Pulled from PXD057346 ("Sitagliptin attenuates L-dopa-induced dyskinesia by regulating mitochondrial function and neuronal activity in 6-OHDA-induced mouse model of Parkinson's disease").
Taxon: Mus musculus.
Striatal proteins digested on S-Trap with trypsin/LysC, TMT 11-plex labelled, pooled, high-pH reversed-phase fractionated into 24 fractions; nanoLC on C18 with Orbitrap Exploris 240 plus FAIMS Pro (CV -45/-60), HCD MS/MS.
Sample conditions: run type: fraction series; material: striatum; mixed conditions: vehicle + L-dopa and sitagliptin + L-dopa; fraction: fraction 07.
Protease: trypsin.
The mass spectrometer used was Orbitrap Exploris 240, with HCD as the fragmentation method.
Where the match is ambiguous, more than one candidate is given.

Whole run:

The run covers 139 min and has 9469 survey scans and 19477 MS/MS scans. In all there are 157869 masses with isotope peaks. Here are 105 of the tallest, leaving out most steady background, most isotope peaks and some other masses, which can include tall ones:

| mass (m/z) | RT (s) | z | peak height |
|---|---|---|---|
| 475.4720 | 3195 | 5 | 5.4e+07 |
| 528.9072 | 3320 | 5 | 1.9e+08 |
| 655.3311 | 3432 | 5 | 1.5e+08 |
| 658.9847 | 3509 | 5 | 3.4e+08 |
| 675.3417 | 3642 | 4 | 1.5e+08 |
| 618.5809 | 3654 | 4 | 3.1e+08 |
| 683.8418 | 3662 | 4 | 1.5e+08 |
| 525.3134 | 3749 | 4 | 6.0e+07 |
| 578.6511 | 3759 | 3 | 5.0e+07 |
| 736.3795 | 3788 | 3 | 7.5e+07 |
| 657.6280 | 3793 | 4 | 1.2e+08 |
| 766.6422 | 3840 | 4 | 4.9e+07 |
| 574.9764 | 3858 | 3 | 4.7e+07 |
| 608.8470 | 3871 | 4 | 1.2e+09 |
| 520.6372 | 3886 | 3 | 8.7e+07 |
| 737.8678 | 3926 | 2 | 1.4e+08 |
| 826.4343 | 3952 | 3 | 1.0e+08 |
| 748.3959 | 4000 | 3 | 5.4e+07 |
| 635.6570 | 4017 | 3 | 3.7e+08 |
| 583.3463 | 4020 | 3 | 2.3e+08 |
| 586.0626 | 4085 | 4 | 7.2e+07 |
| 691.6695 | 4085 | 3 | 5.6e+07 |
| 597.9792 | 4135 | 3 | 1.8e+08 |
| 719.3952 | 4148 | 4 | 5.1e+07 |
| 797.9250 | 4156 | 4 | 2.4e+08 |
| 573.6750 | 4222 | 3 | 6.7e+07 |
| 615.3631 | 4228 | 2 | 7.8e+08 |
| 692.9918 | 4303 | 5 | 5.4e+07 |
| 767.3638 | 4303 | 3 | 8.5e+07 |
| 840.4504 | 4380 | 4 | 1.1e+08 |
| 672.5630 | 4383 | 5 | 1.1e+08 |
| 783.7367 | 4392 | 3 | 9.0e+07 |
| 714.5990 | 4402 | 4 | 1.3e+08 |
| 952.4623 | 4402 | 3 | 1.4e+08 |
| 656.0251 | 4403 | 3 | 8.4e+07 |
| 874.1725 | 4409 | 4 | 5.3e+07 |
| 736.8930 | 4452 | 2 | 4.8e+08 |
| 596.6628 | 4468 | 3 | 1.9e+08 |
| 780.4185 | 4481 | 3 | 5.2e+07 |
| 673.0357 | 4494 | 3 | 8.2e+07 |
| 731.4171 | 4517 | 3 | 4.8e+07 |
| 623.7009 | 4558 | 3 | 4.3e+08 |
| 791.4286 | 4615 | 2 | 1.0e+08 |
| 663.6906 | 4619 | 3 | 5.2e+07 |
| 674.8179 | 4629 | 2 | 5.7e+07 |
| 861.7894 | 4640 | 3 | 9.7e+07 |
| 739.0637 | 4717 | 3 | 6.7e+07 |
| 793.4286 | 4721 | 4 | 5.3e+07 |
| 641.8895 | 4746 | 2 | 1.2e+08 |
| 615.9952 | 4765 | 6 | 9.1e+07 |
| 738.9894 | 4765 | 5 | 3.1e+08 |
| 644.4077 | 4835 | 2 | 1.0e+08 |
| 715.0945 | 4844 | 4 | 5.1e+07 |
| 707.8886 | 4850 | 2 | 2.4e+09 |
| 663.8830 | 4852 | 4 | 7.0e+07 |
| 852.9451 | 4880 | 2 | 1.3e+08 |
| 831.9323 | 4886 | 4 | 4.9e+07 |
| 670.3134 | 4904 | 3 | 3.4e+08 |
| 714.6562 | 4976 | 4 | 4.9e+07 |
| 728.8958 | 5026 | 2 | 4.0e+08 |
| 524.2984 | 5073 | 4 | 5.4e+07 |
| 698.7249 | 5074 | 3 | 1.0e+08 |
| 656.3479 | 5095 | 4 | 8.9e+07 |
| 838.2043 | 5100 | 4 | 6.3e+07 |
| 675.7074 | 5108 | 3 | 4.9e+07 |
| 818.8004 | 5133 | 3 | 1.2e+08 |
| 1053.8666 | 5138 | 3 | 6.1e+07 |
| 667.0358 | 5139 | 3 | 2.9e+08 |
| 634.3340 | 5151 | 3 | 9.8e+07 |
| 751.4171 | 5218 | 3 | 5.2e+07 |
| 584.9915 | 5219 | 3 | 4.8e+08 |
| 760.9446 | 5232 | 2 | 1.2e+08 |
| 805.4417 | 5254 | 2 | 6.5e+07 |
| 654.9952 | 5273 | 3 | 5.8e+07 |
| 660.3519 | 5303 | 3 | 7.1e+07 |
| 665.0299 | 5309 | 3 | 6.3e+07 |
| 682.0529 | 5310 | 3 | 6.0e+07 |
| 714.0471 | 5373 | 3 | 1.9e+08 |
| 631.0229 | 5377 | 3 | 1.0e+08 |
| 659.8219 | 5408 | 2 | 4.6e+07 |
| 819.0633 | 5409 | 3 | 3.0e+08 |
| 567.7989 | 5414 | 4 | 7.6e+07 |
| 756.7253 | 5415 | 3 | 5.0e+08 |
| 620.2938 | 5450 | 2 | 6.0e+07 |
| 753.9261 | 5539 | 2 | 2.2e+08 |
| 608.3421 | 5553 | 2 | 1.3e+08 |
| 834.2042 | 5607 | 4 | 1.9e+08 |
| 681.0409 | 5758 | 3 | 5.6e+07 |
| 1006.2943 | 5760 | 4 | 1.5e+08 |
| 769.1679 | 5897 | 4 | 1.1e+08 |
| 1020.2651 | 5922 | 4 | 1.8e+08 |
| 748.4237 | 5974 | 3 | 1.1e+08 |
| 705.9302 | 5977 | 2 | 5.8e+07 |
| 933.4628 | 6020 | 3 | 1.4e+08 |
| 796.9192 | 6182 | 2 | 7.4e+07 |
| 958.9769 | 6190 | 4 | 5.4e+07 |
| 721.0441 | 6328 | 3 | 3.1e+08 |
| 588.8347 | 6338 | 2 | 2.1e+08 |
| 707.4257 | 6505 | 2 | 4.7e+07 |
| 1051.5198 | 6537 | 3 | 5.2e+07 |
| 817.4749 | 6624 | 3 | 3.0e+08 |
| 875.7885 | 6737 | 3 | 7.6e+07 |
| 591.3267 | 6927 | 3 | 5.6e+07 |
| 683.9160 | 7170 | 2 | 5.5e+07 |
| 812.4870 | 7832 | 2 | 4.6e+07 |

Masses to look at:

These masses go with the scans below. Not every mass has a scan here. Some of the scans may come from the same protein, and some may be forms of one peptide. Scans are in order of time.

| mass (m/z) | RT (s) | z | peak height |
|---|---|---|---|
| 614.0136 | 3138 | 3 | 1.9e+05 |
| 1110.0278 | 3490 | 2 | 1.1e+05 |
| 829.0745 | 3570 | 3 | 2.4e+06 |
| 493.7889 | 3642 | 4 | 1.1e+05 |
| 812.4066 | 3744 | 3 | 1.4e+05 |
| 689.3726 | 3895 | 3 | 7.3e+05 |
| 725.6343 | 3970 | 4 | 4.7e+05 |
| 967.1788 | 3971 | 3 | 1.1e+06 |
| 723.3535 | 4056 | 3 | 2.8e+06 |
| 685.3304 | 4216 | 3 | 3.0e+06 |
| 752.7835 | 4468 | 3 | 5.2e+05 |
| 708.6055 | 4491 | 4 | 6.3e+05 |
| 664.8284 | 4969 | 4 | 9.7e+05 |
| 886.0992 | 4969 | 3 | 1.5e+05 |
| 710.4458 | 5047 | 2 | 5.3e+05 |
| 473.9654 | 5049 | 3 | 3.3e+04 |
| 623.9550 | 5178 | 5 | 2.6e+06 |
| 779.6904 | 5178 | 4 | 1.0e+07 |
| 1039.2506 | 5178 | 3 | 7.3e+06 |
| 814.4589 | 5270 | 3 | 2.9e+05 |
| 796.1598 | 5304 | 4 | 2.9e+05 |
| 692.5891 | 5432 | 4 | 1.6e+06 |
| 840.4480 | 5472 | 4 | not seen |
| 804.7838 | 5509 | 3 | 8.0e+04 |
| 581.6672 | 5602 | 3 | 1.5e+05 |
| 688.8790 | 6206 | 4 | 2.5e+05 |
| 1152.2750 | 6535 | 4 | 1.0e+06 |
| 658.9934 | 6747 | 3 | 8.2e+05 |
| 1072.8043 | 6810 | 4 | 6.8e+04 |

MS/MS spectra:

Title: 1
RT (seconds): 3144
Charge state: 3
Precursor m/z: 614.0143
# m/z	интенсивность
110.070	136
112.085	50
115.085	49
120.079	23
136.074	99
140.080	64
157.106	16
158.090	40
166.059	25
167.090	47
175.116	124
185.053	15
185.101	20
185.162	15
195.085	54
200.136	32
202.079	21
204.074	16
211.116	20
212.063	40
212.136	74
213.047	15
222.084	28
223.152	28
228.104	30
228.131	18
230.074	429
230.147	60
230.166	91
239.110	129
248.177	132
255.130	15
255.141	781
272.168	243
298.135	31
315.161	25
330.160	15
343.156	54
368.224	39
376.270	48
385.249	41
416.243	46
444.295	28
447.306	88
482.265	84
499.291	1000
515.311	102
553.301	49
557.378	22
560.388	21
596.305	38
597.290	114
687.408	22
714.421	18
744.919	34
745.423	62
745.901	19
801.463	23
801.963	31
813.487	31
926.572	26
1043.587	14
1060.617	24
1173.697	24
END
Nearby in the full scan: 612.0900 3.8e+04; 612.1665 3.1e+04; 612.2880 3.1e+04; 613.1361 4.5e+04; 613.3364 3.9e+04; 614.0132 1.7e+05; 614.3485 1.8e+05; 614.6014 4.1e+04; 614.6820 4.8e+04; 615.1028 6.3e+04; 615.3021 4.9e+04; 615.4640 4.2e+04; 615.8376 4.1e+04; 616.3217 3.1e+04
Assigned peaks: {"110.070": "imm. H", "239.110": "b2", "175.116": "y1", "230.166": "tag ion", "745.423": "y4-NH3", "112.085": "imm. R-NH3", "158.090": "y1-NH3", "744.919": "y11++", "801.963": "y12++ 13C", "1060.617": "y7", "1173.697": "y8", "801.463": "y12++", "687.408": "y10++", "211.116": "a2", "157.106": "y1-H2O", "1043.587": "y7-NH3"}
First choice: THIDTVINALK[TMT6plex]TER
Estimated confidence: 85%
Alternative assignments: other, 15%
From: AP-2 complex subunit alpha-1 (Ap2a1, P17426)

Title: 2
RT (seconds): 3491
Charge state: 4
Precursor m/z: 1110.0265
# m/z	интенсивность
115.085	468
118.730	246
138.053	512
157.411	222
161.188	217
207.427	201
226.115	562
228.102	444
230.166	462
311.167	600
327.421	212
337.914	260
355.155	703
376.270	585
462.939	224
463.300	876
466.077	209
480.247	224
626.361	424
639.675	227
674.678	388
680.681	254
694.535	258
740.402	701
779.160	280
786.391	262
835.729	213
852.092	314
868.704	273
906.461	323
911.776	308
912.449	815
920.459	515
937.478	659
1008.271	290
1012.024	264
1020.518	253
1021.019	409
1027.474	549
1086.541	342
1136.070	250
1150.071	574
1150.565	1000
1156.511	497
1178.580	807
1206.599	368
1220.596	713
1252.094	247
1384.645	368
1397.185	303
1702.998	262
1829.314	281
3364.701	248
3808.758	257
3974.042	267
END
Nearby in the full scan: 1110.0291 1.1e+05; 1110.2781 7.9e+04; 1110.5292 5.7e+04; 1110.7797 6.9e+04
Assigned peaks: {"1150.565": "b16++ 13C", "463.300": "y2", "912.449": "y6", "1178.580": "b17++", "355.155": "internal PQE", "740.402": "y4", "937.478": "b6", "311.167": "internal PVN", "376.270": "y1", "1150.071": "b16++", "1027.474": "y7", "920.459": "b6-NH3", "1156.511": "y8", "230.166": "tag ion", "626.361": "y3", "1021.019": "b14++ 13C", "680.681": "b14+++", "1020.518": "b14++", "1252.094": "b18++"}
First choice: [TMT6plex]-RYVSSDGTEK[TMT6plex]EEVTMQGM[Oxidation]PQEPVNIEDGDNYSK[TMT6plex] isolated at M+1
Estimated confidence: 75%
Alternative assignments: [TMT6plex]-RYVSSDGTEK[TMT6plex]EEVTMQGM[Oxidation]PQEPVN[Deamidated]IEDGDNYSK[TMT6plex], 10%; other, 15%
From: Ankyrin-2 (Ank2, Q8C8R3)

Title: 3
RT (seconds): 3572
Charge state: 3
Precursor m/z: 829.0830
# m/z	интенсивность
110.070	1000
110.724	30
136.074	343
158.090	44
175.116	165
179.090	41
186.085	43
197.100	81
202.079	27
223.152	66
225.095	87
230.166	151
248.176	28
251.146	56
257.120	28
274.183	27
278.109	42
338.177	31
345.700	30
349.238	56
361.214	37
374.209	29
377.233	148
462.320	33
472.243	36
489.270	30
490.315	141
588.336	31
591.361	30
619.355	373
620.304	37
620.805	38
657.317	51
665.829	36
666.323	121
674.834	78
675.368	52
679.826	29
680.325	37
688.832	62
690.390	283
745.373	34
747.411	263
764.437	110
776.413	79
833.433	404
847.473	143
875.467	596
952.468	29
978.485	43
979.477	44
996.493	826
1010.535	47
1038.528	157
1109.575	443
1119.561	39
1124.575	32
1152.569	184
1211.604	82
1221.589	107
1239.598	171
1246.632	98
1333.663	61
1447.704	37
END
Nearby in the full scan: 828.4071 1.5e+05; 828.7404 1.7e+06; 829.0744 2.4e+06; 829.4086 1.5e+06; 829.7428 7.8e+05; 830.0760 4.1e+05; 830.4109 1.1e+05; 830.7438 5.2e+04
Assigned peaks: {"110.070": "imm. H", "996.493": "y9", "875.467": "b6", "1109.575": "y10", "833.433": "y8", "619.355": "b3", "136.074": "imm. Y", "690.390": "b4", "747.411": "b5", "1152.569": "b8", "1239.598": "b9", "175.116": "y1", "1038.528": "b7", "230.166": "tag ion", "377.233": "b1", "847.473": "a6", "490.315": "b2", "1221.589": "b9-H2O", "1246.632": "y11", "225.095": "internal SH", "1211.604": "a9", "197.100": "internal SH-CO", "776.413": "y7", "223.152": "internal HL-CO", "688.832": "b10++", "1333.663": "y12", "251.146": "internal HL", "349.238": "a1", "675.368": "y6", "1010.535": "a7", "158.090": "y1-NH3", "978.485": "y9-H2O", "186.085": "internal GQ", "278.109": "internal YN", "361.214": "y3", "680.325": "b10-NH3++", "1447.704": "y13", "472.243": "y4-NH3", "745.373": "b11++", "462.320": "a2", "1124.575": "a8", "588.336": "y5", "338.177": "internal SHL", "591.361": "a3", "489.270": "y4", "679.826": "b10-H2O++", "257.120": "internal AGQ", "202.079": "internal NS", "274.183": "y2"}
First choice: [TMT6plex]-FIEAGQYNSHLYGTSVQSVR
Estimated confidence: 99%
From: Disks large homolog 4 (Dlg4, Q62108)

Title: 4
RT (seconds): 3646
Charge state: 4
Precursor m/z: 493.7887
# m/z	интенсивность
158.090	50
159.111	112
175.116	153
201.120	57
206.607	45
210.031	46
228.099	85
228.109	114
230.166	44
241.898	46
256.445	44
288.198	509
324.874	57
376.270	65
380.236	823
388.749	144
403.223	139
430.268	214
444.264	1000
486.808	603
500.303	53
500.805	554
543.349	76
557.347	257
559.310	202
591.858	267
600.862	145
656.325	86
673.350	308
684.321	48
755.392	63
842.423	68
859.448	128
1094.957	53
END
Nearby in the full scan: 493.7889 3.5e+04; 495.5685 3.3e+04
Assigned peaks: {"444.264": "b4++", "380.236": "b3++", "500.805": "b5++", "288.198": "y2", "673.350": "y6", "591.858": "b7-H2O++", "557.347": "b6++", "559.310": "y5", "175.116": "y1", "600.862": "b7++", "403.223": "y3", "859.448": "y8", "656.325": "y6-NH3", "842.423": "y8-NH3", "755.392": "y7-NH3", "201.120": "internal LS", "158.090": "y1-NH3", "230.166": "tag ion"}
First choice: [TMT6plex]-K[TMT6plex]GDQILSVNGVDLR
Estimated confidence: 99%
From: Disks large homolog 4 (Dlg4, Q62108)

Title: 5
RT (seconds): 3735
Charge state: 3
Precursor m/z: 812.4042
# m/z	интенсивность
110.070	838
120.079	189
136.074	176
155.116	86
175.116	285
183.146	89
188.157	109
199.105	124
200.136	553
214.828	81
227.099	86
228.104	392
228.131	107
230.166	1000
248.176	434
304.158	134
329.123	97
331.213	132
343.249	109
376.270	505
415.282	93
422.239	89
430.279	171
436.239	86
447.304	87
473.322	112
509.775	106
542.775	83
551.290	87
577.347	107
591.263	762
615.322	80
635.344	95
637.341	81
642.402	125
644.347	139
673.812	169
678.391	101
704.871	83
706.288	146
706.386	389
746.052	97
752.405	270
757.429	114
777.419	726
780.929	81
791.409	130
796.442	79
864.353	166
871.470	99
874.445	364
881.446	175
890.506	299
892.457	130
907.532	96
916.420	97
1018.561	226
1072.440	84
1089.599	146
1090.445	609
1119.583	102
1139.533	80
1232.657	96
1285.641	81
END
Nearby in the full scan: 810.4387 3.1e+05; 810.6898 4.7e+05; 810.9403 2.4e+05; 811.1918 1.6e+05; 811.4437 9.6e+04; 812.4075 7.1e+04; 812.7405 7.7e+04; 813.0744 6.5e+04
Assigned peaks: {"230.166": "tag ion", "110.070": "imm. H", "777.419": "b5", "376.270": "y1", "706.386": "b4", "890.506": "b6", "752.405": "y4", "1018.561": "b7", "120.079": "imm. F", "881.446": "y5", "430.279": "b2", "673.812": "y9++", "1089.599": "b8", "331.213": "b1", "577.347": "b3", "678.391": "a4", "329.123": "internal PAC[Carbamidomethyl]"}
First choice: [TMT6plex]-TVFEALQAPAC[Carbamidomethyl]HENM[Dioxidation]VK[TMT6plex]
Estimated confidence: 90%
From: AP-2 complex subunit alpha-1 (Ap2a1, P17426)

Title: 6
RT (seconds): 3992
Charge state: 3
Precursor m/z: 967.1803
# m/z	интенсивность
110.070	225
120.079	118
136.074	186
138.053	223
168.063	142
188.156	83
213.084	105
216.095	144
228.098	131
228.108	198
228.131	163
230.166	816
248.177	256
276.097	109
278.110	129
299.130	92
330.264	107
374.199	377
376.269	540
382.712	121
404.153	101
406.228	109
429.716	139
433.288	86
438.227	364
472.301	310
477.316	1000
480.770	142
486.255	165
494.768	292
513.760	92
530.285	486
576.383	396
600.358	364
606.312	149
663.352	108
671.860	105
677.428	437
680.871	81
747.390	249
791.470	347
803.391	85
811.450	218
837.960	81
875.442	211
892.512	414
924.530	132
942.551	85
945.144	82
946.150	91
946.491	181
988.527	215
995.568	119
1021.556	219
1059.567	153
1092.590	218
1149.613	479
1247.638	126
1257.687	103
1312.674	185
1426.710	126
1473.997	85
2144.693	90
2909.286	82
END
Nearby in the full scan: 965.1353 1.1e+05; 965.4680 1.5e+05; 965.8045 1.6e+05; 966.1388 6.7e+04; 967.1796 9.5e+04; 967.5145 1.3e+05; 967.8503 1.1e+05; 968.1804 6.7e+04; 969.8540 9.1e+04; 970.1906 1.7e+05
Assigned peaks: {"477.316": "y2", "230.166": "tag ion", "376.269": "y1", "530.285": "b7++", "1149.613": "y9", "677.428": "y4", "892.512": "y6", "576.383": "y3", "374.199": "b4++", "438.227": "b5++", "600.358": "b3", "791.470": "y5", "472.301": "b2", "494.768": "b6++", "747.390": "b4", "1021.556": "y7", "811.450": "b5-CH4SO", "1092.590": "y8", "988.527": "b6", "875.442": "b5", "136.074": "imm. Y", "1312.674": "y10", "486.255": "b6-NH3++", "228.131": "internal LN", "1059.567": "b7", "216.095": "internal TN", "429.716": "b5-NH3++", "924.530": "b6-CH4SO", "278.110": "internal NY", "1426.710": "y11", "1247.638": "b9", "995.568": "b7-CH4SO", "276.097": "internal QM[Oxidation]", "330.264": "a1", "671.860": "b10-H2O++", "404.153": "internal QM[Oxidation]Q", "680.871": "b10++"}
First choice: K[TMT6plex]NQM[Oxidation]QIASTLLNYGAETNTVTK[TMT6plex]
Estimated confidence: 85%
Alternative assignments: [TMT6plex]-KNQM[Oxidation]QIASTLLNYGAETNTVTK[TMT6plex], 15%
From: Ankyrin-2 (Ank2, Q8C8R3)

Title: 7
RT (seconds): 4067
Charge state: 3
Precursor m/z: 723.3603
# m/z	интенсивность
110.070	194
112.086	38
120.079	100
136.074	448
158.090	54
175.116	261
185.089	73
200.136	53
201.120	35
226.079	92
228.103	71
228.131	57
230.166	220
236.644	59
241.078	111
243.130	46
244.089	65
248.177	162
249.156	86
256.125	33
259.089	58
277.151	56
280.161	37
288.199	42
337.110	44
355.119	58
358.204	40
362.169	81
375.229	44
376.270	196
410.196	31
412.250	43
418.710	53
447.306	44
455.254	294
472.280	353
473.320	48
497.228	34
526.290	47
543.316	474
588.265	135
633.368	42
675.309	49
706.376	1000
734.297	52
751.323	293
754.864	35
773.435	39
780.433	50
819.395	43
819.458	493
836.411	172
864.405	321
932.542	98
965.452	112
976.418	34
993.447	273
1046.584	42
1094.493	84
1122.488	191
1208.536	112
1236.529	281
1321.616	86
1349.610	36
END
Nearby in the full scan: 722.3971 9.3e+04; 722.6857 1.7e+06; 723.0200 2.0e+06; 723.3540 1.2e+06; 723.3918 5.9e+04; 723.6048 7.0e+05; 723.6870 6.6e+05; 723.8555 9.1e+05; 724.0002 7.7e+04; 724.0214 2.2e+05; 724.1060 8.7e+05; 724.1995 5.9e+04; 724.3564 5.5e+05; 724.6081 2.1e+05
Assigned peaks: {"706.376": "y6", "819.458": "y7", "543.316": "y5", "136.074": "imm. Y", "472.280": "y4", "864.405": "b7", "455.254": "y4-NH3", "751.323": "b6", "1236.529": "b10", "993.447": "b8", "175.116": "y1", "1122.488": "b9", "836.411": "a7", "588.265": "b5", "1208.536": "a10", "965.452": "a8", "241.078": "internal EE-H2O", "932.542": "y8", "226.079": "internal EN-H2O", "249.156": "internal YL-CO", "1321.616": "a11", "1094.493": "a9", "185.089": "internal PS", "244.089": "internal EN", "236.644": "y4++", "259.089": "internal EE", "228.131": "y4-NH3++", "277.151": "internal YL", "158.090": "y1-NH3", "734.297": "b6-NH3", "675.309": "b11++", "526.290": "y5-NH3", "243.130": "internal LE", "375.229": "y3", "1046.584": "y9", "288.199": "y2", "358.204": "y3-NH3", "112.086": "imm. R-NH3", "1349.610": "b11", "201.120": "internal SL", "497.228": "b8++", "976.418": "b8-NH3", "256.125": "internal APS"}
First choice: TSRENYLEENLLYAPSLR
Estimated confidence: 99%
From: ATP-dependent RNA helicase DHX30 (Dhx30, Q99PU8)

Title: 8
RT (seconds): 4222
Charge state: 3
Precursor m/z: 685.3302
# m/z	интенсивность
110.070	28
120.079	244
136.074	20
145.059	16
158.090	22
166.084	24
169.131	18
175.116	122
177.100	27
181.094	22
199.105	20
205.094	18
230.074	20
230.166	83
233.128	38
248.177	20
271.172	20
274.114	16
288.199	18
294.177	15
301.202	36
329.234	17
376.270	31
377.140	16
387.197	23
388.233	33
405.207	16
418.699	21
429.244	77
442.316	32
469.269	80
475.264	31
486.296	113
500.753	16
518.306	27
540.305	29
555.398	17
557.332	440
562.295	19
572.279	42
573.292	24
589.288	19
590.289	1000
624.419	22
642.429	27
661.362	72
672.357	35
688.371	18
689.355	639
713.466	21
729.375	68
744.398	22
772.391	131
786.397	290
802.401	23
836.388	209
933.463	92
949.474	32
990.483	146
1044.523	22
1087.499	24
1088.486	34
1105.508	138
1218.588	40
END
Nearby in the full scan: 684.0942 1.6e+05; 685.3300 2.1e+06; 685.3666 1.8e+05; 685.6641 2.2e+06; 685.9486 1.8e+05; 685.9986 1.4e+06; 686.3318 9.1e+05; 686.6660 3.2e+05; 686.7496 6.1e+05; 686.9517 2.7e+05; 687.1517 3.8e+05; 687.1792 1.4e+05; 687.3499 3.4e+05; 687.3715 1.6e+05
Assigned peaks: {"590.289": "b4", "689.355": "b5", "557.332": "y5", "786.397": "y8", "120.079": "imm. F", "836.388": "b6", "990.483": "y10", "1105.508": "y11", "772.391": "b6-CH4SO", "175.116": "y1", "486.296": "y4", "933.463": "y9", "230.166": "tag ion", "469.269": "y4-NH3", "661.362": "a5", "729.375": "y7", "572.279": "b4-H2O", "1218.588": "y12", "301.202": "b1", "672.357": "y6", "1088.486": "y11-NH3", "388.233": "b2", "949.474": "b7", "475.264": "b3", "540.305": "y5-NH3", "177.100": "internal GF-CO", "1087.499": "y11-H2O", "158.090": "y1-NH3", "181.094": "internal PT-H2O", "199.105": "internal PT", "271.172": "y2-NH3", "230.074": "internal GGD", "562.295": "a4", "288.199": "y2", "205.094": "internal GF", "377.140": "internal N[Deamidated]GFG"}
First choice: [TMT6plex]-ASSDVM[Oxidation]LN[Deamidated]GFGGDAPTLR
Estimated confidence: 99%
From: Ankyrin-2 (Ank2, Q8C8R3)

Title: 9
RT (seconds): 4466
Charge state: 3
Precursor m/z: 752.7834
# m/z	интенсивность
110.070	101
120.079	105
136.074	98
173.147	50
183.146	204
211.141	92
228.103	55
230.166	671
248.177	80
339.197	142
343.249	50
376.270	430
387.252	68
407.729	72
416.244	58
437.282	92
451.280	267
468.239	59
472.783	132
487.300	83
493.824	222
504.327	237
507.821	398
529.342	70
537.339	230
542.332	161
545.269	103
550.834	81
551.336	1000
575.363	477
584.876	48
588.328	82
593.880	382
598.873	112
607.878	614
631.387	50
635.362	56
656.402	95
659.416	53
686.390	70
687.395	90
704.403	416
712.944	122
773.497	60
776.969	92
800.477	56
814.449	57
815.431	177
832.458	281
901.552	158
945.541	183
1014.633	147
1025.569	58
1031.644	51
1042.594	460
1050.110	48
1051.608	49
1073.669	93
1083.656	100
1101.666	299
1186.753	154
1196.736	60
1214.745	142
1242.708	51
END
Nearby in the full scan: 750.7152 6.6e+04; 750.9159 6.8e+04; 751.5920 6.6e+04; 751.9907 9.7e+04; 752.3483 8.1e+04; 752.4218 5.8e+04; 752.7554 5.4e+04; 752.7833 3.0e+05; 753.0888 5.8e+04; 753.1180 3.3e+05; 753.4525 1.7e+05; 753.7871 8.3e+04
Assigned peaks: {"551.336": "b5++", "230.166": "tag ion", "607.878": "b6++", "575.363": "y3", "1042.594": "y7", "376.270": "y1", "704.403": "y4", "507.821": "b4++", "1101.666": "b5", "832.458": "y5", "451.280": "b3++", "504.327": "y2", "183.146": "internal LP-CO", "945.541": "y6", "815.431": "y5-NH3", "542.332": "b5-H2O++", "901.552": "b3", "1186.753": "a6", "1014.633": "b4", "339.197": "internal PLQ", "1214.745": "b6", "712.944": "b8++", "598.873": "b6-H2O++", "1083.656": "b5-H2O", "656.402": "b7++", "1073.669": "a5", "211.141": "internal LP", "776.969": "b9++", "487.300": "y2-NH3", "407.729": "y5-H2O++", "686.390": "y4-H2O", "387.252": "b2++", "1196.736": "b6-H2O", "773.497": "b2", "468.239": "internal PLQE", "416.244": "b1", "1025.569": "y7-NH3", "814.449": "y5-H2O", "1242.708": "y9"}
First choice: [TMT6plex]-WK[TMT6plex]QLSLPLQEAQK[TMT6plex]
Estimated confidence: 99%
From: AP-2 complex subunit alpha-1 (Ap2a1, P17426)

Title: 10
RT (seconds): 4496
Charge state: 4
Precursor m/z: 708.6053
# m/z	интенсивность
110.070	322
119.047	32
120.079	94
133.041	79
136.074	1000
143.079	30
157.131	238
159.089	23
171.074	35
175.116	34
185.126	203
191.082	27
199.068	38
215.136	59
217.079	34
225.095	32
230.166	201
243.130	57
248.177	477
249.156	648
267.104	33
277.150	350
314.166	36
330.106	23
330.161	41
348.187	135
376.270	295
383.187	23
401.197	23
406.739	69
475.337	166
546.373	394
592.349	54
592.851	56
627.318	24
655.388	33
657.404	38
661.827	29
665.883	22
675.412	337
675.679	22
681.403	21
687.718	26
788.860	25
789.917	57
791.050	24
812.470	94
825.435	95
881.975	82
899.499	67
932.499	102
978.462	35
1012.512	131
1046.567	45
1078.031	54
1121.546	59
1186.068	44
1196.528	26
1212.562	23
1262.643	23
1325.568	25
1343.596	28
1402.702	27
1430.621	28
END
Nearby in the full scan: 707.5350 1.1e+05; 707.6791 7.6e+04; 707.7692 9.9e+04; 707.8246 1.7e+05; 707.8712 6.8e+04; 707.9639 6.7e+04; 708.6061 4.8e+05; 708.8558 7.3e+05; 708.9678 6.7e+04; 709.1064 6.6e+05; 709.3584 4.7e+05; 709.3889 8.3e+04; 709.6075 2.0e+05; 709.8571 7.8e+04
Assigned peaks: {"136.074": "imm. Y", "546.373": "y3", "675.412": "y4", "110.070": "imm. H", "376.270": "y1", "157.131": "internal LA-CO", "185.126": "internal LA", "230.166": "tag ion", "475.337": "y2", "812.470": "y5", "120.079": "imm. F", "133.041": "imm. C(cam)", "406.739": "y5++", "899.499": "y6", "215.136": "internal TL", "243.130": "internal LE", "1046.567": "y7", "330.161": "internal LES", "657.404": "y4-H2O", "199.068": "internal ES-H2O", "314.166": "internal ALE", "217.079": "internal ES", "267.104": "internal HE", "225.095": "internal SH", "1402.702": "y11-H2O", "1262.643": "y9", "401.197": "internal ALES"}
First choice: [TMT6plex]-YLALESMC[Carbamidomethyl]TLASSEFSHEAVK[TMT6plex]
Estimated confidence: 90%
From: AP-2 complex subunit alpha-1 (Ap2a1, P17426) (or a close relative)

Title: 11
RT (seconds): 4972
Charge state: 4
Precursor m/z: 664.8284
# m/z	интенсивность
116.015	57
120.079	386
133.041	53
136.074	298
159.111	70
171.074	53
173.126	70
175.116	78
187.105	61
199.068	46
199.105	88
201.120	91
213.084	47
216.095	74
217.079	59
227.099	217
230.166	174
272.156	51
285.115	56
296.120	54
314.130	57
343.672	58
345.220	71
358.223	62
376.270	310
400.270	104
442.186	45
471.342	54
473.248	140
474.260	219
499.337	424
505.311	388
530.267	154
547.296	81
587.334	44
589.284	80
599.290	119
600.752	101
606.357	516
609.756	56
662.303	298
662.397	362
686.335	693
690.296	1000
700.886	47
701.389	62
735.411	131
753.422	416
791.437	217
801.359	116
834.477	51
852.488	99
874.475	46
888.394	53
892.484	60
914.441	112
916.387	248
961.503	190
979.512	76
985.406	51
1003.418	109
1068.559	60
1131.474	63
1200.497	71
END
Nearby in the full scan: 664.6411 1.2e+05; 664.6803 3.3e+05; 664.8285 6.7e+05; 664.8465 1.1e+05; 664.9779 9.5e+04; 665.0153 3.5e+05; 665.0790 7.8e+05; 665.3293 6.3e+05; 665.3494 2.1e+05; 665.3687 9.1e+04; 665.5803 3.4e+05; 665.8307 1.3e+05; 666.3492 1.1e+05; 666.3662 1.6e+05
Assigned peaks: {"690.296": "b4", "606.357": "y3", "753.422": "y4", "505.311": "y2", "120.079": "imm. F", "376.270": "y1", "662.303": "a4", "916.387": "b6", "227.099": "internal PE", "230.166": "tag ion", "530.267": "b3", "473.248": "b2", "735.411": "y4-H2O", "1003.418": "b7", "852.488": "y5", "201.120": "internal SL", "199.105": "internal PE-CO", "216.095": "internal SQ", "1200.497": "b9-H2O", "173.126": "internal SL-CO", "159.111": "internal SV-CO", "1131.474": "b8", "358.223": "b1", "187.105": "internal SV", "1068.559": "y7", "217.079": "internal ES", "314.130": "internal PES", "296.120": "internal PES-H2O", "133.041": "imm. C(cam)", "888.394": "a6", "272.156": "internal SLA", "985.406": "b7-H2O", "834.477": "y5-H2O", "199.068": "internal ES-H2O", "442.186": "internal PESQ"}
First choice: [TMT6plex]-QDGC[Carbamidomethyl]PESQSVSLASEVFTEK[TMT6plex]
Estimated confidence: 99%
From: Ankyrin-2 (Ank2, Q8C8R3)

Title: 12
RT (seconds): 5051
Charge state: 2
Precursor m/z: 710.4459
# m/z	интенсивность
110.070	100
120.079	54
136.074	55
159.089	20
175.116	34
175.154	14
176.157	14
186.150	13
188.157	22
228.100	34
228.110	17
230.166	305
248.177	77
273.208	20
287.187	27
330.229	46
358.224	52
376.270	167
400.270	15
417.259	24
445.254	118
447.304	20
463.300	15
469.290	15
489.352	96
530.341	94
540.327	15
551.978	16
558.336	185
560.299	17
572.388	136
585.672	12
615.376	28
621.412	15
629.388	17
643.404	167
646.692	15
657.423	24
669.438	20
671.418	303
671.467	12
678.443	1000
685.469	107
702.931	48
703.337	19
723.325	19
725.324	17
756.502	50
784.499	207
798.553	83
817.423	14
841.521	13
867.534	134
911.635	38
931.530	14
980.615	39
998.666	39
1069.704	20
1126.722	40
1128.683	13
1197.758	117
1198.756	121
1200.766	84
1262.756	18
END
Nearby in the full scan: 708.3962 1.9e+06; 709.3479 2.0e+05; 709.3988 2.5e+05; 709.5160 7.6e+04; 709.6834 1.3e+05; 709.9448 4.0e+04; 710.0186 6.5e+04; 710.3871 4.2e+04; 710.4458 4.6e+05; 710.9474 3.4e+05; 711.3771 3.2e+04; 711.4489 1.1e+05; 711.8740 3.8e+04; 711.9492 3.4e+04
Assigned peaks: {"678.443": "prec-CH4SO++", "230.166": "tag ion", "671.418": "b5", "784.499": "b6", "558.336": "b4", "376.270": "y1", "572.388": "y3-CH4SO", "867.534": "b7-CH4SO", "445.254": "b3", "685.469": "y4-CH4SO", "489.352": "y2", "530.341": "a4", "798.553": "y5-CH4SO", "358.224": "b2", "756.502": "a6", "330.229": "a2", "998.666": "y7-CH4SO", "980.615": "b8-CH4SO", "911.635": "y6-CH4SO", "287.187": "b1", "417.259": "a3", "1069.704": "y8-CH4SO", "540.327": "b4-H2O", "931.530": "b7"}
First choice: [TMT6plex]-GASLLLM[Oxidation]LK[TMT6plex]
Estimated confidence: 99%
From: Leucyl-cystinyl aminopeptidase (Lnpep, Q8C129)

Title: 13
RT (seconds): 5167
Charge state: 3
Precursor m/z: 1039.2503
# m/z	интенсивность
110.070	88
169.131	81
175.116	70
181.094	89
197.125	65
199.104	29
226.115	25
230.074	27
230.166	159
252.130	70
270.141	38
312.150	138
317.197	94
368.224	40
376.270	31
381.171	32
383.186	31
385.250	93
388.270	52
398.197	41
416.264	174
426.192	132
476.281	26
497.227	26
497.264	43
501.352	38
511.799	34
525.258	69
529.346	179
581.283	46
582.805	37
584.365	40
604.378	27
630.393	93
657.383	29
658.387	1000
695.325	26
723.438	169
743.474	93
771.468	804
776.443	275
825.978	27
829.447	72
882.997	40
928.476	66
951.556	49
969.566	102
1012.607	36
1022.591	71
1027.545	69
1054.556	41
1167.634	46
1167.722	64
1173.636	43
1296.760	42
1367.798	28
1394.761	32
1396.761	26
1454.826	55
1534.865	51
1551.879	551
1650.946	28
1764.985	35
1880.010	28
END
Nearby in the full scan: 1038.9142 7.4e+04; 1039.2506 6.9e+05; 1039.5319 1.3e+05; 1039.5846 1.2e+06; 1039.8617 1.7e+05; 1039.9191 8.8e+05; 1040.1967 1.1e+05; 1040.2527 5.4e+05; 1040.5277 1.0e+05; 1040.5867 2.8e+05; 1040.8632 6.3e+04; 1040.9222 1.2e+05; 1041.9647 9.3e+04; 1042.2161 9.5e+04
Assigned peaks: {"658.387": "b4", "771.468": "b5", "1551.879": "y12", "776.443": "y12++", "529.346": "b3", "416.264": "b2", "723.438": "y6", "230.166": "tag ion", "312.150": "internal PVD", "426.192": "internal PVDN", "969.566": "b7", "317.197": "b1", "385.250": "y3", "630.393": "a4", "743.474": "a5", "181.094": "internal PT-H2O", "169.131": "internal PV-CO", "829.447": "internal PSAESK[TMT6plex]", "1022.591": "b8-H2O", "175.116": "y1", "252.130": "internal PTA-H2O", "525.258": "internal PVDNV", "197.125": "internal PV", "1167.722": "y8", "1454.826": "y11", "388.270": "a2", "1534.865": "y12-NH3", "951.556": "b7-H2O", "581.283": "internal PTAPVD", "1296.760": "y9", "398.197": "internal NVPS", "584.365": "y8++", "882.997": "y14++", "368.224": "y3-NH3", "270.141": "internal PTA", "501.352": "a3", "1764.985": "y14", "383.186": "internal APVD", "199.104": "internal PT", "1367.798": "y10", "1650.946": "y13", "1880.010": "y15", "230.074": "internal DN", "825.978": "y13++", "226.115": "internal PQ"}
First choice: [TMT6plex]-SVIEIPTAPVDNVPSAESK[TMT6plex]PQIPIR
Estimated confidence: 99%
From: Ankyrin-2 (Ank2, Q8C8R3)

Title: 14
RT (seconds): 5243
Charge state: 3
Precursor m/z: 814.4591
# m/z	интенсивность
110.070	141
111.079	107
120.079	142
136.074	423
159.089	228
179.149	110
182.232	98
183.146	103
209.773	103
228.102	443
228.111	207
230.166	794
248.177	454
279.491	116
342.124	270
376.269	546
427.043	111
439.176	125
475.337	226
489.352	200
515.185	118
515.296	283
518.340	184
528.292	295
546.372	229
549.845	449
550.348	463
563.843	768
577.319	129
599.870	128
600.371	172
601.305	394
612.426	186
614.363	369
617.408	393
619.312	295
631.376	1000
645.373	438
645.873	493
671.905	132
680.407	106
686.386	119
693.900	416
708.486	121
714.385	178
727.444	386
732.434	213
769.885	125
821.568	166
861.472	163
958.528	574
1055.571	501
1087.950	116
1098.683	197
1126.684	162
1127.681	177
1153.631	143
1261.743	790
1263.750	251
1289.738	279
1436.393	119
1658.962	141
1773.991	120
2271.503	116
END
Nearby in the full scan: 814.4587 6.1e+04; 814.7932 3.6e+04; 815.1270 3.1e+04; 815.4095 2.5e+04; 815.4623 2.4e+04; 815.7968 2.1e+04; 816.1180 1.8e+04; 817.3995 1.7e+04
Assigned peaks: {"230.166": "tag ion", "1261.743": "a8", "563.843": "b7++", "958.528": "y7", "376.269": "y1", "1055.571": "y8", "645.873": "b8++ 13C", "645.373": "b8++", "136.074": "imm. Y", "693.900": "b9++", "617.408": "y4", "528.292": "y8++", "1289.738": "b8", "342.124": "internal PED", "546.372": "y3", "475.337": "y2", "732.434": "y5", "1098.683": "a7", "612.426": "b3", "1127.681": "b7 13C", "821.568": "b5-NH3", "861.472": "y6", "1126.684": "b7", "439.176": "internal PPED", "708.486": "b4-NH3"}
First choice: [TMT6plex]-LLRLLQC[Carbamidomethyl]YPPPEDAAVK[TMT6plex]
Estimated confidence: 99%
From: AP-2 complex subunit alpha-1 (Ap2a1, P17426)

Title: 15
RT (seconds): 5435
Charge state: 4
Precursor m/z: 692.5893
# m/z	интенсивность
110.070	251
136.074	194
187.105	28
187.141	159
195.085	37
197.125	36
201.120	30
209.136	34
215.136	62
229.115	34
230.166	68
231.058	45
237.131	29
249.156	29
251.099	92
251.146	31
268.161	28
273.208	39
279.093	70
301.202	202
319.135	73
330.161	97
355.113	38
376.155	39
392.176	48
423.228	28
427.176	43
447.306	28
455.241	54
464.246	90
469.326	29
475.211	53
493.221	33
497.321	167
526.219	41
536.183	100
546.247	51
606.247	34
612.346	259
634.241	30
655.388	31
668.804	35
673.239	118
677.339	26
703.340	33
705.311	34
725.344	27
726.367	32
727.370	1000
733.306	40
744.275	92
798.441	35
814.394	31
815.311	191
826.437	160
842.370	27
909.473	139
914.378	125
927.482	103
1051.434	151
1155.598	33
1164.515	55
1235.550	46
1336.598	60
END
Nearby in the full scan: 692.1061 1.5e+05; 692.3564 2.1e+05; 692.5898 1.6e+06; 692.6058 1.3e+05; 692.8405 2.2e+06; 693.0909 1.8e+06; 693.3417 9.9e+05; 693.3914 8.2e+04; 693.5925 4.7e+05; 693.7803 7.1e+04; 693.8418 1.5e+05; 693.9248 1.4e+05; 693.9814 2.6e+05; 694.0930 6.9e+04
Assigned peaks: {"727.370": "b5", "612.346": "b4", "110.070": "imm. H", "301.202": "b1", "136.074": "imm. Y", "815.311": "y7", "497.321": "b3", "826.437": "b6", "187.141": "internal TL-CO", "1051.434": "y9", "909.473": "b7-H2O", "914.378": "y8", "673.239": "y5", "927.482": "b7", "536.183": "y4", "330.161": "internal TLD", "744.275": "y6", "251.099": "internal DY-CO", "319.135": "y2", "279.093": "internal DY", "230.166": "tag ion", "215.136": "internal TL", "1336.598": "y12", "1164.515": "y10", "392.176": "internal LDY", "1235.550": "y11", "231.058": "internal DD", "427.176": "internal PVDD", "526.219": "y9++", "273.208": "a1", "376.155": "y3", "355.113": "internal HC[Carbamidomethyl]G", "195.085": "internal GH", "197.125": "internal PV", "798.441": "a6", "668.804": "y12++", "229.115": "internal LD", "209.136": "internal HV-CO", "493.221": "internal TLDY", "1155.598": "b9", "251.146": "internal LH", "201.120": "internal VT", "237.131": "internal HV", "469.326": "a3", "423.228": "internal TALH", "725.344": "y13++"}
First choice: [TMT6plex]-APVDDVTLDYLTALHVAAHC[Carbamidomethyl]GHY
Estimated confidence: 99%
From: Ankyrin-2 (Ank2, Q8C8R3)

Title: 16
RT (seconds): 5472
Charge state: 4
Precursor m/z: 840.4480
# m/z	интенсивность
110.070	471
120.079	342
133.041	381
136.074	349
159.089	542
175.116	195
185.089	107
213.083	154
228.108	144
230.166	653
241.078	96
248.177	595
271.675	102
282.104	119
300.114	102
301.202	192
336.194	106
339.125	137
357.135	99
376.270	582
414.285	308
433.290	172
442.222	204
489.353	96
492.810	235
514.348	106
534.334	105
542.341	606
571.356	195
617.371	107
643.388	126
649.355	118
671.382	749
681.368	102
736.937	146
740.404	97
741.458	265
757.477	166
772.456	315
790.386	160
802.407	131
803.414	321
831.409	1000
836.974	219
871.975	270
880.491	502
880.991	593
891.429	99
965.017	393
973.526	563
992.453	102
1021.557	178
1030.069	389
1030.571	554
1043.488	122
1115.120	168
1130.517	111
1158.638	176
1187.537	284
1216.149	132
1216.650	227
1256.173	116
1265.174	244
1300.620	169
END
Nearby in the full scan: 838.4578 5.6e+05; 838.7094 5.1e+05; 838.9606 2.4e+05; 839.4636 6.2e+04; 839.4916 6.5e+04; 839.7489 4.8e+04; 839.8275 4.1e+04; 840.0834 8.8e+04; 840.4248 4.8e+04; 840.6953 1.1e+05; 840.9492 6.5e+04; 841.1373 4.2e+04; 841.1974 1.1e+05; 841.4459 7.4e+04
Assigned peaks: {"831.409": "b5", "671.382": "b4", "230.166": "tag ion", "542.341": "b3", "880.991": "y13++ 13C", "376.270": "y1", "973.526": "y14++", "1030.571": "y15++ 13C", "159.089": "imm. W", "880.491": "y13++", "965.017": "y14-NH3++", "1030.069": "y15++", "133.041": "imm. C(cam)", "120.079": "imm. F", "803.414": "a5", "772.456": "y11++", "414.285": "b2", "1187.537": "b9", "871.975": "y13-NH3++", "492.810": "y6++", "1216.650": "y19++ 13C", "836.974": "y12++", "301.202": "b1", "1021.557": "y15-NH3++", "1158.638": "y18++", "1300.620": "b10", "1115.120": "y17++", "757.477": "y4", "213.083": "internal PN[Deamidated]", "736.937": "y10++", "1216.149": "y19++", "643.388": "a4", "1043.488": "b7", "282.104": "internal PN[Deamidated]S-H2O", "649.355": "y14+++", "1130.517": "b8", "185.089": "internal PN[Deamidated]-CO", "514.348": "a3", "300.114": "internal PN[Deamidated]S", "357.135": "internal PN[Deamidated]SG"}
First choice: [TMT6plex]-ALQEC[Carbamidomethyl]PN[Deamidated]SGILWSEAVFLEARPQRK[TMT6plex]
Estimated confidence: 98%
From: Pre-mRNA-processing factor 6 (Prpf6, Q91YR7)

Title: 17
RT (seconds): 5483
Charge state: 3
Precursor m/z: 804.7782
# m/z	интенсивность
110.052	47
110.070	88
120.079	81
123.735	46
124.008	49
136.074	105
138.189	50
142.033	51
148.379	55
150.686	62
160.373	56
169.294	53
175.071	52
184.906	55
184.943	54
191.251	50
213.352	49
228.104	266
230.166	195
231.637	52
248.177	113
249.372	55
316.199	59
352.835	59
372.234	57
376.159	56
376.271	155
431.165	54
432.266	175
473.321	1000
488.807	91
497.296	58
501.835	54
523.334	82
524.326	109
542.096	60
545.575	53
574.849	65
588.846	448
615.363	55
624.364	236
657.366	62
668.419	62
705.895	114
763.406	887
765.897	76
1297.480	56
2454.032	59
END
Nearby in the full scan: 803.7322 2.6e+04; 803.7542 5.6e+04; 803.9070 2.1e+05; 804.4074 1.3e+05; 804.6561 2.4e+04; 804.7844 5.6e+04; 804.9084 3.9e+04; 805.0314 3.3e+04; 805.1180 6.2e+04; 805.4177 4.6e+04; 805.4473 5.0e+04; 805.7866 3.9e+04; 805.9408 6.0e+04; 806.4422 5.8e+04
Assigned peaks: {"473.321": "y2", "763.406": "b9++", "588.846": "b6++", "624.364": "b7++", "230.166": "tag ion", "432.266": "b3++", "376.271": "y1", "705.895": "b8++", "524.326": "b5++", "136.074": "imm. Y", "488.807": "b4++", "120.079": "imm. F", "657.366": "y4-H2O", "615.363": "b7-H2O++"}
First choice: [TMT6plex]-FK[TMT6plex]EIAEAYDVLSDPK[TMT6plex]
Estimated confidence: 99%
From: DnaJ homolog subfamily B member 5 (Dnajb5, O89114)

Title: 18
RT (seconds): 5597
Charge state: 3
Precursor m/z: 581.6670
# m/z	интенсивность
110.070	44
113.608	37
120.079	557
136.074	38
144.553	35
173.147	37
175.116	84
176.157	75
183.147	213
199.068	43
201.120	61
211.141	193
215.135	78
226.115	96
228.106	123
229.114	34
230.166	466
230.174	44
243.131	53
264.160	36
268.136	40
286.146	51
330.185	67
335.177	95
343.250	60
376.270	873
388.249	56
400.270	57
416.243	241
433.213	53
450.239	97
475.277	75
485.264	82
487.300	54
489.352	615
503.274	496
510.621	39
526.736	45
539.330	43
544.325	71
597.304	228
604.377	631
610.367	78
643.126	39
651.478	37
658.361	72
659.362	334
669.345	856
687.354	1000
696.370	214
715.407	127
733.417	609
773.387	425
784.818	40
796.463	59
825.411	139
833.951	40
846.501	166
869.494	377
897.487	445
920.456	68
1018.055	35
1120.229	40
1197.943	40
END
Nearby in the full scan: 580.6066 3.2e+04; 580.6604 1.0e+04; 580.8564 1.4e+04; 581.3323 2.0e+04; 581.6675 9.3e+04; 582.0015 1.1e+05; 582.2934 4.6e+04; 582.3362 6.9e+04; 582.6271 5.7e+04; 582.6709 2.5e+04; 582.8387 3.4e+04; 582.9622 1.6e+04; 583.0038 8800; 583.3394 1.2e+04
Assigned peaks: {"687.354": "b4", "376.270": "y1", "669.345": "b4-H2O", "604.377": "y3", "489.352": "y2", "733.417": "y4", "503.274": "b2", "230.166": "tag ion", "897.487": "b6", "869.494": "a6", "659.362": "a4", "416.243": "b1", "183.147": "internal PL-CO", "211.141": "internal PL", "846.501": "y5", "715.407": "y4-H2O", "485.264": "b2-H2O", "215.135": "internal IE-CO", "475.277": "a2", "201.120": "internal DL-CO", "388.249": "a1", "243.131": "internal IE", "229.114": "internal DL"}
First choice: [TMT6plex]-WSPSPLIEDLK[TMT6plex]
Estimated confidence: 99%
From: Acyl-CoA dehydrogenase family member 10 (Acad10, Q8K370)
Apparently also in the isolation window: [TMT6plex]-LGSGNDFEVFFQR (3+, m/z 582.29): y1 175.116, b2 400.270, y3 450.239, b3 487.300, b4 544.325, y4 597.304, b5 658.361, y5 696.370, b6 773.387, y6 825.411, b7 920.456

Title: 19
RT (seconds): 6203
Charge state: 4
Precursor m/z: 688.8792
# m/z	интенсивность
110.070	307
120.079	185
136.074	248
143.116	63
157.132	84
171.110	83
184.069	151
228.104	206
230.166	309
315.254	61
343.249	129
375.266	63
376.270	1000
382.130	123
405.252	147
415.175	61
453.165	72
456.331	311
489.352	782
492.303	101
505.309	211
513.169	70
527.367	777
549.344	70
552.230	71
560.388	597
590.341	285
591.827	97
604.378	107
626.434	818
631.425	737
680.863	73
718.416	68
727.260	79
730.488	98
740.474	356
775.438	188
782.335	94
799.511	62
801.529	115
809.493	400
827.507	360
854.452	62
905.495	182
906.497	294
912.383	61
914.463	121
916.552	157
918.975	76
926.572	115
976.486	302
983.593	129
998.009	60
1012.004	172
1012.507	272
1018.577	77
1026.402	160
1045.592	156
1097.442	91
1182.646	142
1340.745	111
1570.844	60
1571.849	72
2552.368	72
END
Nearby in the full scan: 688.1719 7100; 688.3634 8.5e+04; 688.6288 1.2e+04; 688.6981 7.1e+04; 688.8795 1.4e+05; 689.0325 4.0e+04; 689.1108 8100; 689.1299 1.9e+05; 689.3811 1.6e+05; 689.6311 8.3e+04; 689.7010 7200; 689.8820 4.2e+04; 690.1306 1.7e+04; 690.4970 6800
Assigned peaks: {"376.270": "y1", "626.434": "b4", "489.352": "y2", "527.367": "b3", "631.425": "y4", "560.388": "y3", "809.493": "b6-H2O", "827.507": "b6", "740.474": "b5", "456.331": "b2", "230.166": "tag ion", "110.070": "imm. H", "976.486": "b16++", "1012.507": "b17++ 13C", "1012.004": "b17++", "916.552": "y7", "1045.592": "y8", "1182.646": "y9", "343.249": "b1", "983.593": "b8", "382.130": "internal HED", "926.572": "b7", "801.529": "y6", "1340.745": "b11", "730.488": "y5", "591.827": "y9++", "171.110": "internal AV", "918.975": "b15++", "1571.849": "b13 13C", "453.165": "internal HEDA", "513.169": "internal MHED", "143.116": "internal AV-CO", "799.511": "a6", "854.452": "b14++", "415.175": "internal GLED", "315.254": "a1", "998.009": "y17-H2O++", "1570.844": "b13"}
First choice: [TMT6plex]-ILAVNSVGLEDVMHEDAVAALK[TMT6plex]
Estimated confidence: 99%
From: Disks large homolog 4 (Dlg4, Q62108)

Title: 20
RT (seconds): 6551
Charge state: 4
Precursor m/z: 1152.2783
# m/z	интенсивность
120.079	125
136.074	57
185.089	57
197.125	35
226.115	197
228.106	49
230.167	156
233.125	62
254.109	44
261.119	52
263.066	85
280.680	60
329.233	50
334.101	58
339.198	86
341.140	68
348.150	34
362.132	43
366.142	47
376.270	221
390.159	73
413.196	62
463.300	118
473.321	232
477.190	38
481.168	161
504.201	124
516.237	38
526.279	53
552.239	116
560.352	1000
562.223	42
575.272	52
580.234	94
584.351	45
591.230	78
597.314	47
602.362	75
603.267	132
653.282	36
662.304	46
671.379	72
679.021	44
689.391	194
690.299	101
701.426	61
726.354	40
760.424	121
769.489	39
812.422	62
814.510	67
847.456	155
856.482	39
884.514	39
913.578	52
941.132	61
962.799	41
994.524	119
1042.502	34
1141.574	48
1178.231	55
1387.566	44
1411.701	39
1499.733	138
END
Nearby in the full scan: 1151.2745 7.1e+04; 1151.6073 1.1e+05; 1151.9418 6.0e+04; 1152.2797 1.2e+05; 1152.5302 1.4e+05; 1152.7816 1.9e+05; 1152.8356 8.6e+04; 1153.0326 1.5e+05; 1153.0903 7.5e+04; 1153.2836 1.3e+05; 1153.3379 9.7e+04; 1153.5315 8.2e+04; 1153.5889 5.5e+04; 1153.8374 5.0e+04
Assigned peaks: {"560.352": "y3", "376.270": "y1", "226.115": "internal PQ", "689.391": "y4", "481.168": "b4", "230.167": "tag ion", "847.456": "y6", "1499.733": "y12", "603.267": "internal PYENV", "120.079": "imm. F", "504.201": "internal PYEN", "760.424": "y5", "994.524": "y7", "463.300": "y2", "552.239": "a5", "580.234": "b5", "339.198": "internal PQI", "263.066": "internal M[Oxidation]D", "390.159": "internal PYE", "671.379": "y4-H2O", "341.140": "internal DPQ", "233.125": "internal PY-CO", "413.196": "internal PVSE", "280.680": "y3++", "334.101": "internal AM[Oxidation]D", "185.089": "internal SP", "136.074": "imm. Y", "526.279": "internal PVSEL", "261.119": "internal PY", "366.142": "b3", "597.314": "internal PVSELA", "362.132": "internal M[Oxidation]DV", "562.223": "b5-H2O", "516.237": "b5-CH4SO", "477.190": "internal SPYE", "653.282": "internal PSSSFF", "197.125": "internal VP", "348.150": "internal SPY", "1042.502": "y17-H2O++"}
First choice: FAM[Oxidation]DVPVSELAETDENSDPQIISPYENVPSSSFFSAEPSK[TMT6plex]
Estimated confidence: 90%
From: Ankyrin-2 (Ank2, Q8C8R3)

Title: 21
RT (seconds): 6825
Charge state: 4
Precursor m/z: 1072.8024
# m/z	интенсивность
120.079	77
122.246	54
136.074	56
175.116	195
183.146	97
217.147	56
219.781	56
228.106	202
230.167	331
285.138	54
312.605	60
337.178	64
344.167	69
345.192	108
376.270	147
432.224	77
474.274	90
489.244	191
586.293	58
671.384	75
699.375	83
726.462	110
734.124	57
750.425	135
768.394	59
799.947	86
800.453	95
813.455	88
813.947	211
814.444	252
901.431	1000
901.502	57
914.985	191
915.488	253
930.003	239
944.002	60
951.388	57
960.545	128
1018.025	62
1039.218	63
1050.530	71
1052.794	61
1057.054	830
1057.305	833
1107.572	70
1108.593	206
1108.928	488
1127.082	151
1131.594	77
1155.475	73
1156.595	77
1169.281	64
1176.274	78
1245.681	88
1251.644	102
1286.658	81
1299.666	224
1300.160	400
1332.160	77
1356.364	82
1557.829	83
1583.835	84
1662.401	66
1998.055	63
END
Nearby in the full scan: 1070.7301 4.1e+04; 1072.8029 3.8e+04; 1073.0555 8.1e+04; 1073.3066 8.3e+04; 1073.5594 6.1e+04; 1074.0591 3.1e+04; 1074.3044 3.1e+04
Assigned peaks: {"901.431": "b7", "230.167": "tag ion", "915.488": "y15++ 13C", "814.444": "b12++ 13C", "813.947": "b12++", "175.116": "y1", "489.244": "b3", "914.985": "y15++", "750.425": "y12++", "726.462": "internal PITGK[TMT6plex]", "345.192": "b1", "474.274": "y3", "699.375": "b5", "1131.594": "y9", "432.224": "b2", "671.384": "a5", "344.167": "y2-NH3", "944.002": "b14++", "768.394": "b6-H2O", "586.293": "b4", "136.074": "imm. Y"}
First choice: [TMT6plex]-DSGPLSDPITGK[TMT6plex]PYM[Oxidation]PLSEAEEVRLSQSLLELWR
Estimated confidence: 90%
From: ATP-dependent RNA helicase DHX30 (Dhx30, Q99PU8)

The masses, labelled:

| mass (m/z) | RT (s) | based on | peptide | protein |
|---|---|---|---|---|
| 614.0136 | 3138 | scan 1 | THIDTVINALK[TMT6plex]TER | Ap2a1 |
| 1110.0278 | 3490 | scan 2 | [TMT6plex]-RYVSSDGTEK[TMT6plex]EEVTMQGM[Oxidation]PQEPVNIEDGDNYSK[TMT6plex] isolated at M+1 (uncertain) | Ank2 |
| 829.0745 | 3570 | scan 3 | [TMT6plex]-FIEAGQYNSHLYGTSVQSVR | Dlg4 |
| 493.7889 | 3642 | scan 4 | [TMT6plex]-K[TMT6plex]GDQILSVNGVDLR | Dlg4 |
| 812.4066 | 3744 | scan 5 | [TMT6plex]-TVFEALQAPAC[Carbamidomethyl]HENM[Dioxidation]VK[TMT6plex] | Ap2a1 |
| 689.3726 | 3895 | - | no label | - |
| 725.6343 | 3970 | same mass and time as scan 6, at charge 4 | K[TMT6plex]NQM[Oxidation]QIASTLLNYGAETNTVTK[TMT6plex] (site uncertain) | Ank2 |
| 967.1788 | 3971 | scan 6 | K[TMT6plex]NQM[Oxidation]QIASTLLNYGAETNTVTK[TMT6plex] (site uncertain) | Ank2 |
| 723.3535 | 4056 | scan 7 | TSRENYLEENLLYAPSLR | Dhx30 |
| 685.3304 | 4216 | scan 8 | [TMT6plex]-ASSDVM[Oxidation]LN[Deamidated]GFGGDAPTLR | Ank2 |
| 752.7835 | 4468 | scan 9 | [TMT6plex]-WK[TMT6plex]QLSLPLQEAQK[TMT6plex] | Ap2a1 |
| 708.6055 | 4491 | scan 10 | [TMT6plex]-YLALESMC[Carbamidomethyl]TLASSEFSHEAVK[TMT6plex] | Ap2a1 (or a close relative) |
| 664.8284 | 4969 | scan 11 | [TMT6plex]-QDGC[Carbamidomethyl]PESQSVSLASEVFTEK[TMT6plex] | Ank2 |
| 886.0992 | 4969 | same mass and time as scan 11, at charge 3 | [TMT6plex]-QDGC[Carbamidomethyl]PESQSVSLASEVFTEK[TMT6plex] | Ank2 |
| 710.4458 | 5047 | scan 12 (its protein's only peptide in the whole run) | [TMT6plex]-GASLLLM[Oxidation]LK[TMT6plex] | Lnpep (rests on one peptide) |
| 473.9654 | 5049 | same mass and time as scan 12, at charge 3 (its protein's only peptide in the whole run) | [TMT6plex]-GASLLLM[Oxidation]LK[TMT6plex] | Lnpep (rests on one peptide) |
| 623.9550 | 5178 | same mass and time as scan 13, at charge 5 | [TMT6plex]-SVIEIPTAPVDNVPSAESK[TMT6plex]PQIPIR | Ank2 |
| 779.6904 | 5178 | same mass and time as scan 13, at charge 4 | [TMT6plex]-SVIEIPTAPVDNVPSAESK[TMT6plex]PQIPIR | Ank2 |
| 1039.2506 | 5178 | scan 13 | [TMT6plex]-SVIEIPTAPVDNVPSAESK[TMT6plex]PQIPIR | Ank2 |
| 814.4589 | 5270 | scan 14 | [TMT6plex]-LLRLLQC[Carbamidomethyl]YPPPEDAAVK[TMT6plex] | Ap2a1 |
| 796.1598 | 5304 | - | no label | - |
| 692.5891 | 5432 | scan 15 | [TMT6plex]-APVDDVTLDYLTALHVAAHC[Carbamidomethyl]GHY | Ank2 |
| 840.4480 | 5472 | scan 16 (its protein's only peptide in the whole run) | [TMT6plex]-ALQEC[Carbamidomethyl]PN[Deamidated]SGILWSEAVFLEARPQRK[TMT6plex] | Prpf6 (rests on one peptide) |
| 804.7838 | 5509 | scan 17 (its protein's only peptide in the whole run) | [TMT6plex]-FK[TMT6plex]EIAEAYDVLSDPK[TMT6plex] | Dnajb5 (rests on one peptide) |
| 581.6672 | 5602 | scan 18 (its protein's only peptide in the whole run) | [TMT6plex]-WSPSPLIEDLK[TMT6plex] | Acad10 (rests on one peptide) |
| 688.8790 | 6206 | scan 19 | [TMT6plex]-ILAVNSVGLEDVMHEDAVAALK[TMT6plex] | Dlg4 |
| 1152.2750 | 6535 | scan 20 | FAM[Oxidation]DVPVSELAETDENSDPQIISPYENVPSSSFFSAEPSK[TMT6plex] | Ank2 |
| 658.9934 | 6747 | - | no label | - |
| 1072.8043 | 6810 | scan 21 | [TMT6plex]-DSGPLSDPITGK[TMT6plex]PYM[Oxidation]PLSEAEEVRLSQSLLELWR | Dhx30 |

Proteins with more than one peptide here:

- Scans 1, 5, 9, 10 and 14: 5 peptides of AP-2 complex subunit alpha-1 (Ap2a1, P17426). These scans cover residues 261-277, 347-381, 482-498 and 879-891 of its 977 residues. 1 of the peptides could also come from a close relative.
- Scans 2, 6, 8, 11, 13, 15 and 20: 7 peptides of Ankyrin-2 (Ank2, Q8C8R3). These scans cover residues 356-378, 639-660, 1209-1226, 2286-2305, 2861-2900, 3236-3260 and 3847-3879 of its 3898 residues.
- Scans 3, 4 and 19: 3 peptides of Disks large homolog 4 (Dlg4, Q62108). These scans cover residues 212-233, 355-368 and 598-617 of its 724 residues.
- Scans 7 and 21: 2 peptides of ATP-dependent RNA helicase DHX30 (Dhx30, Q99PU8). These scans cover residues 412-445 and 979-996 of its 1217 residues.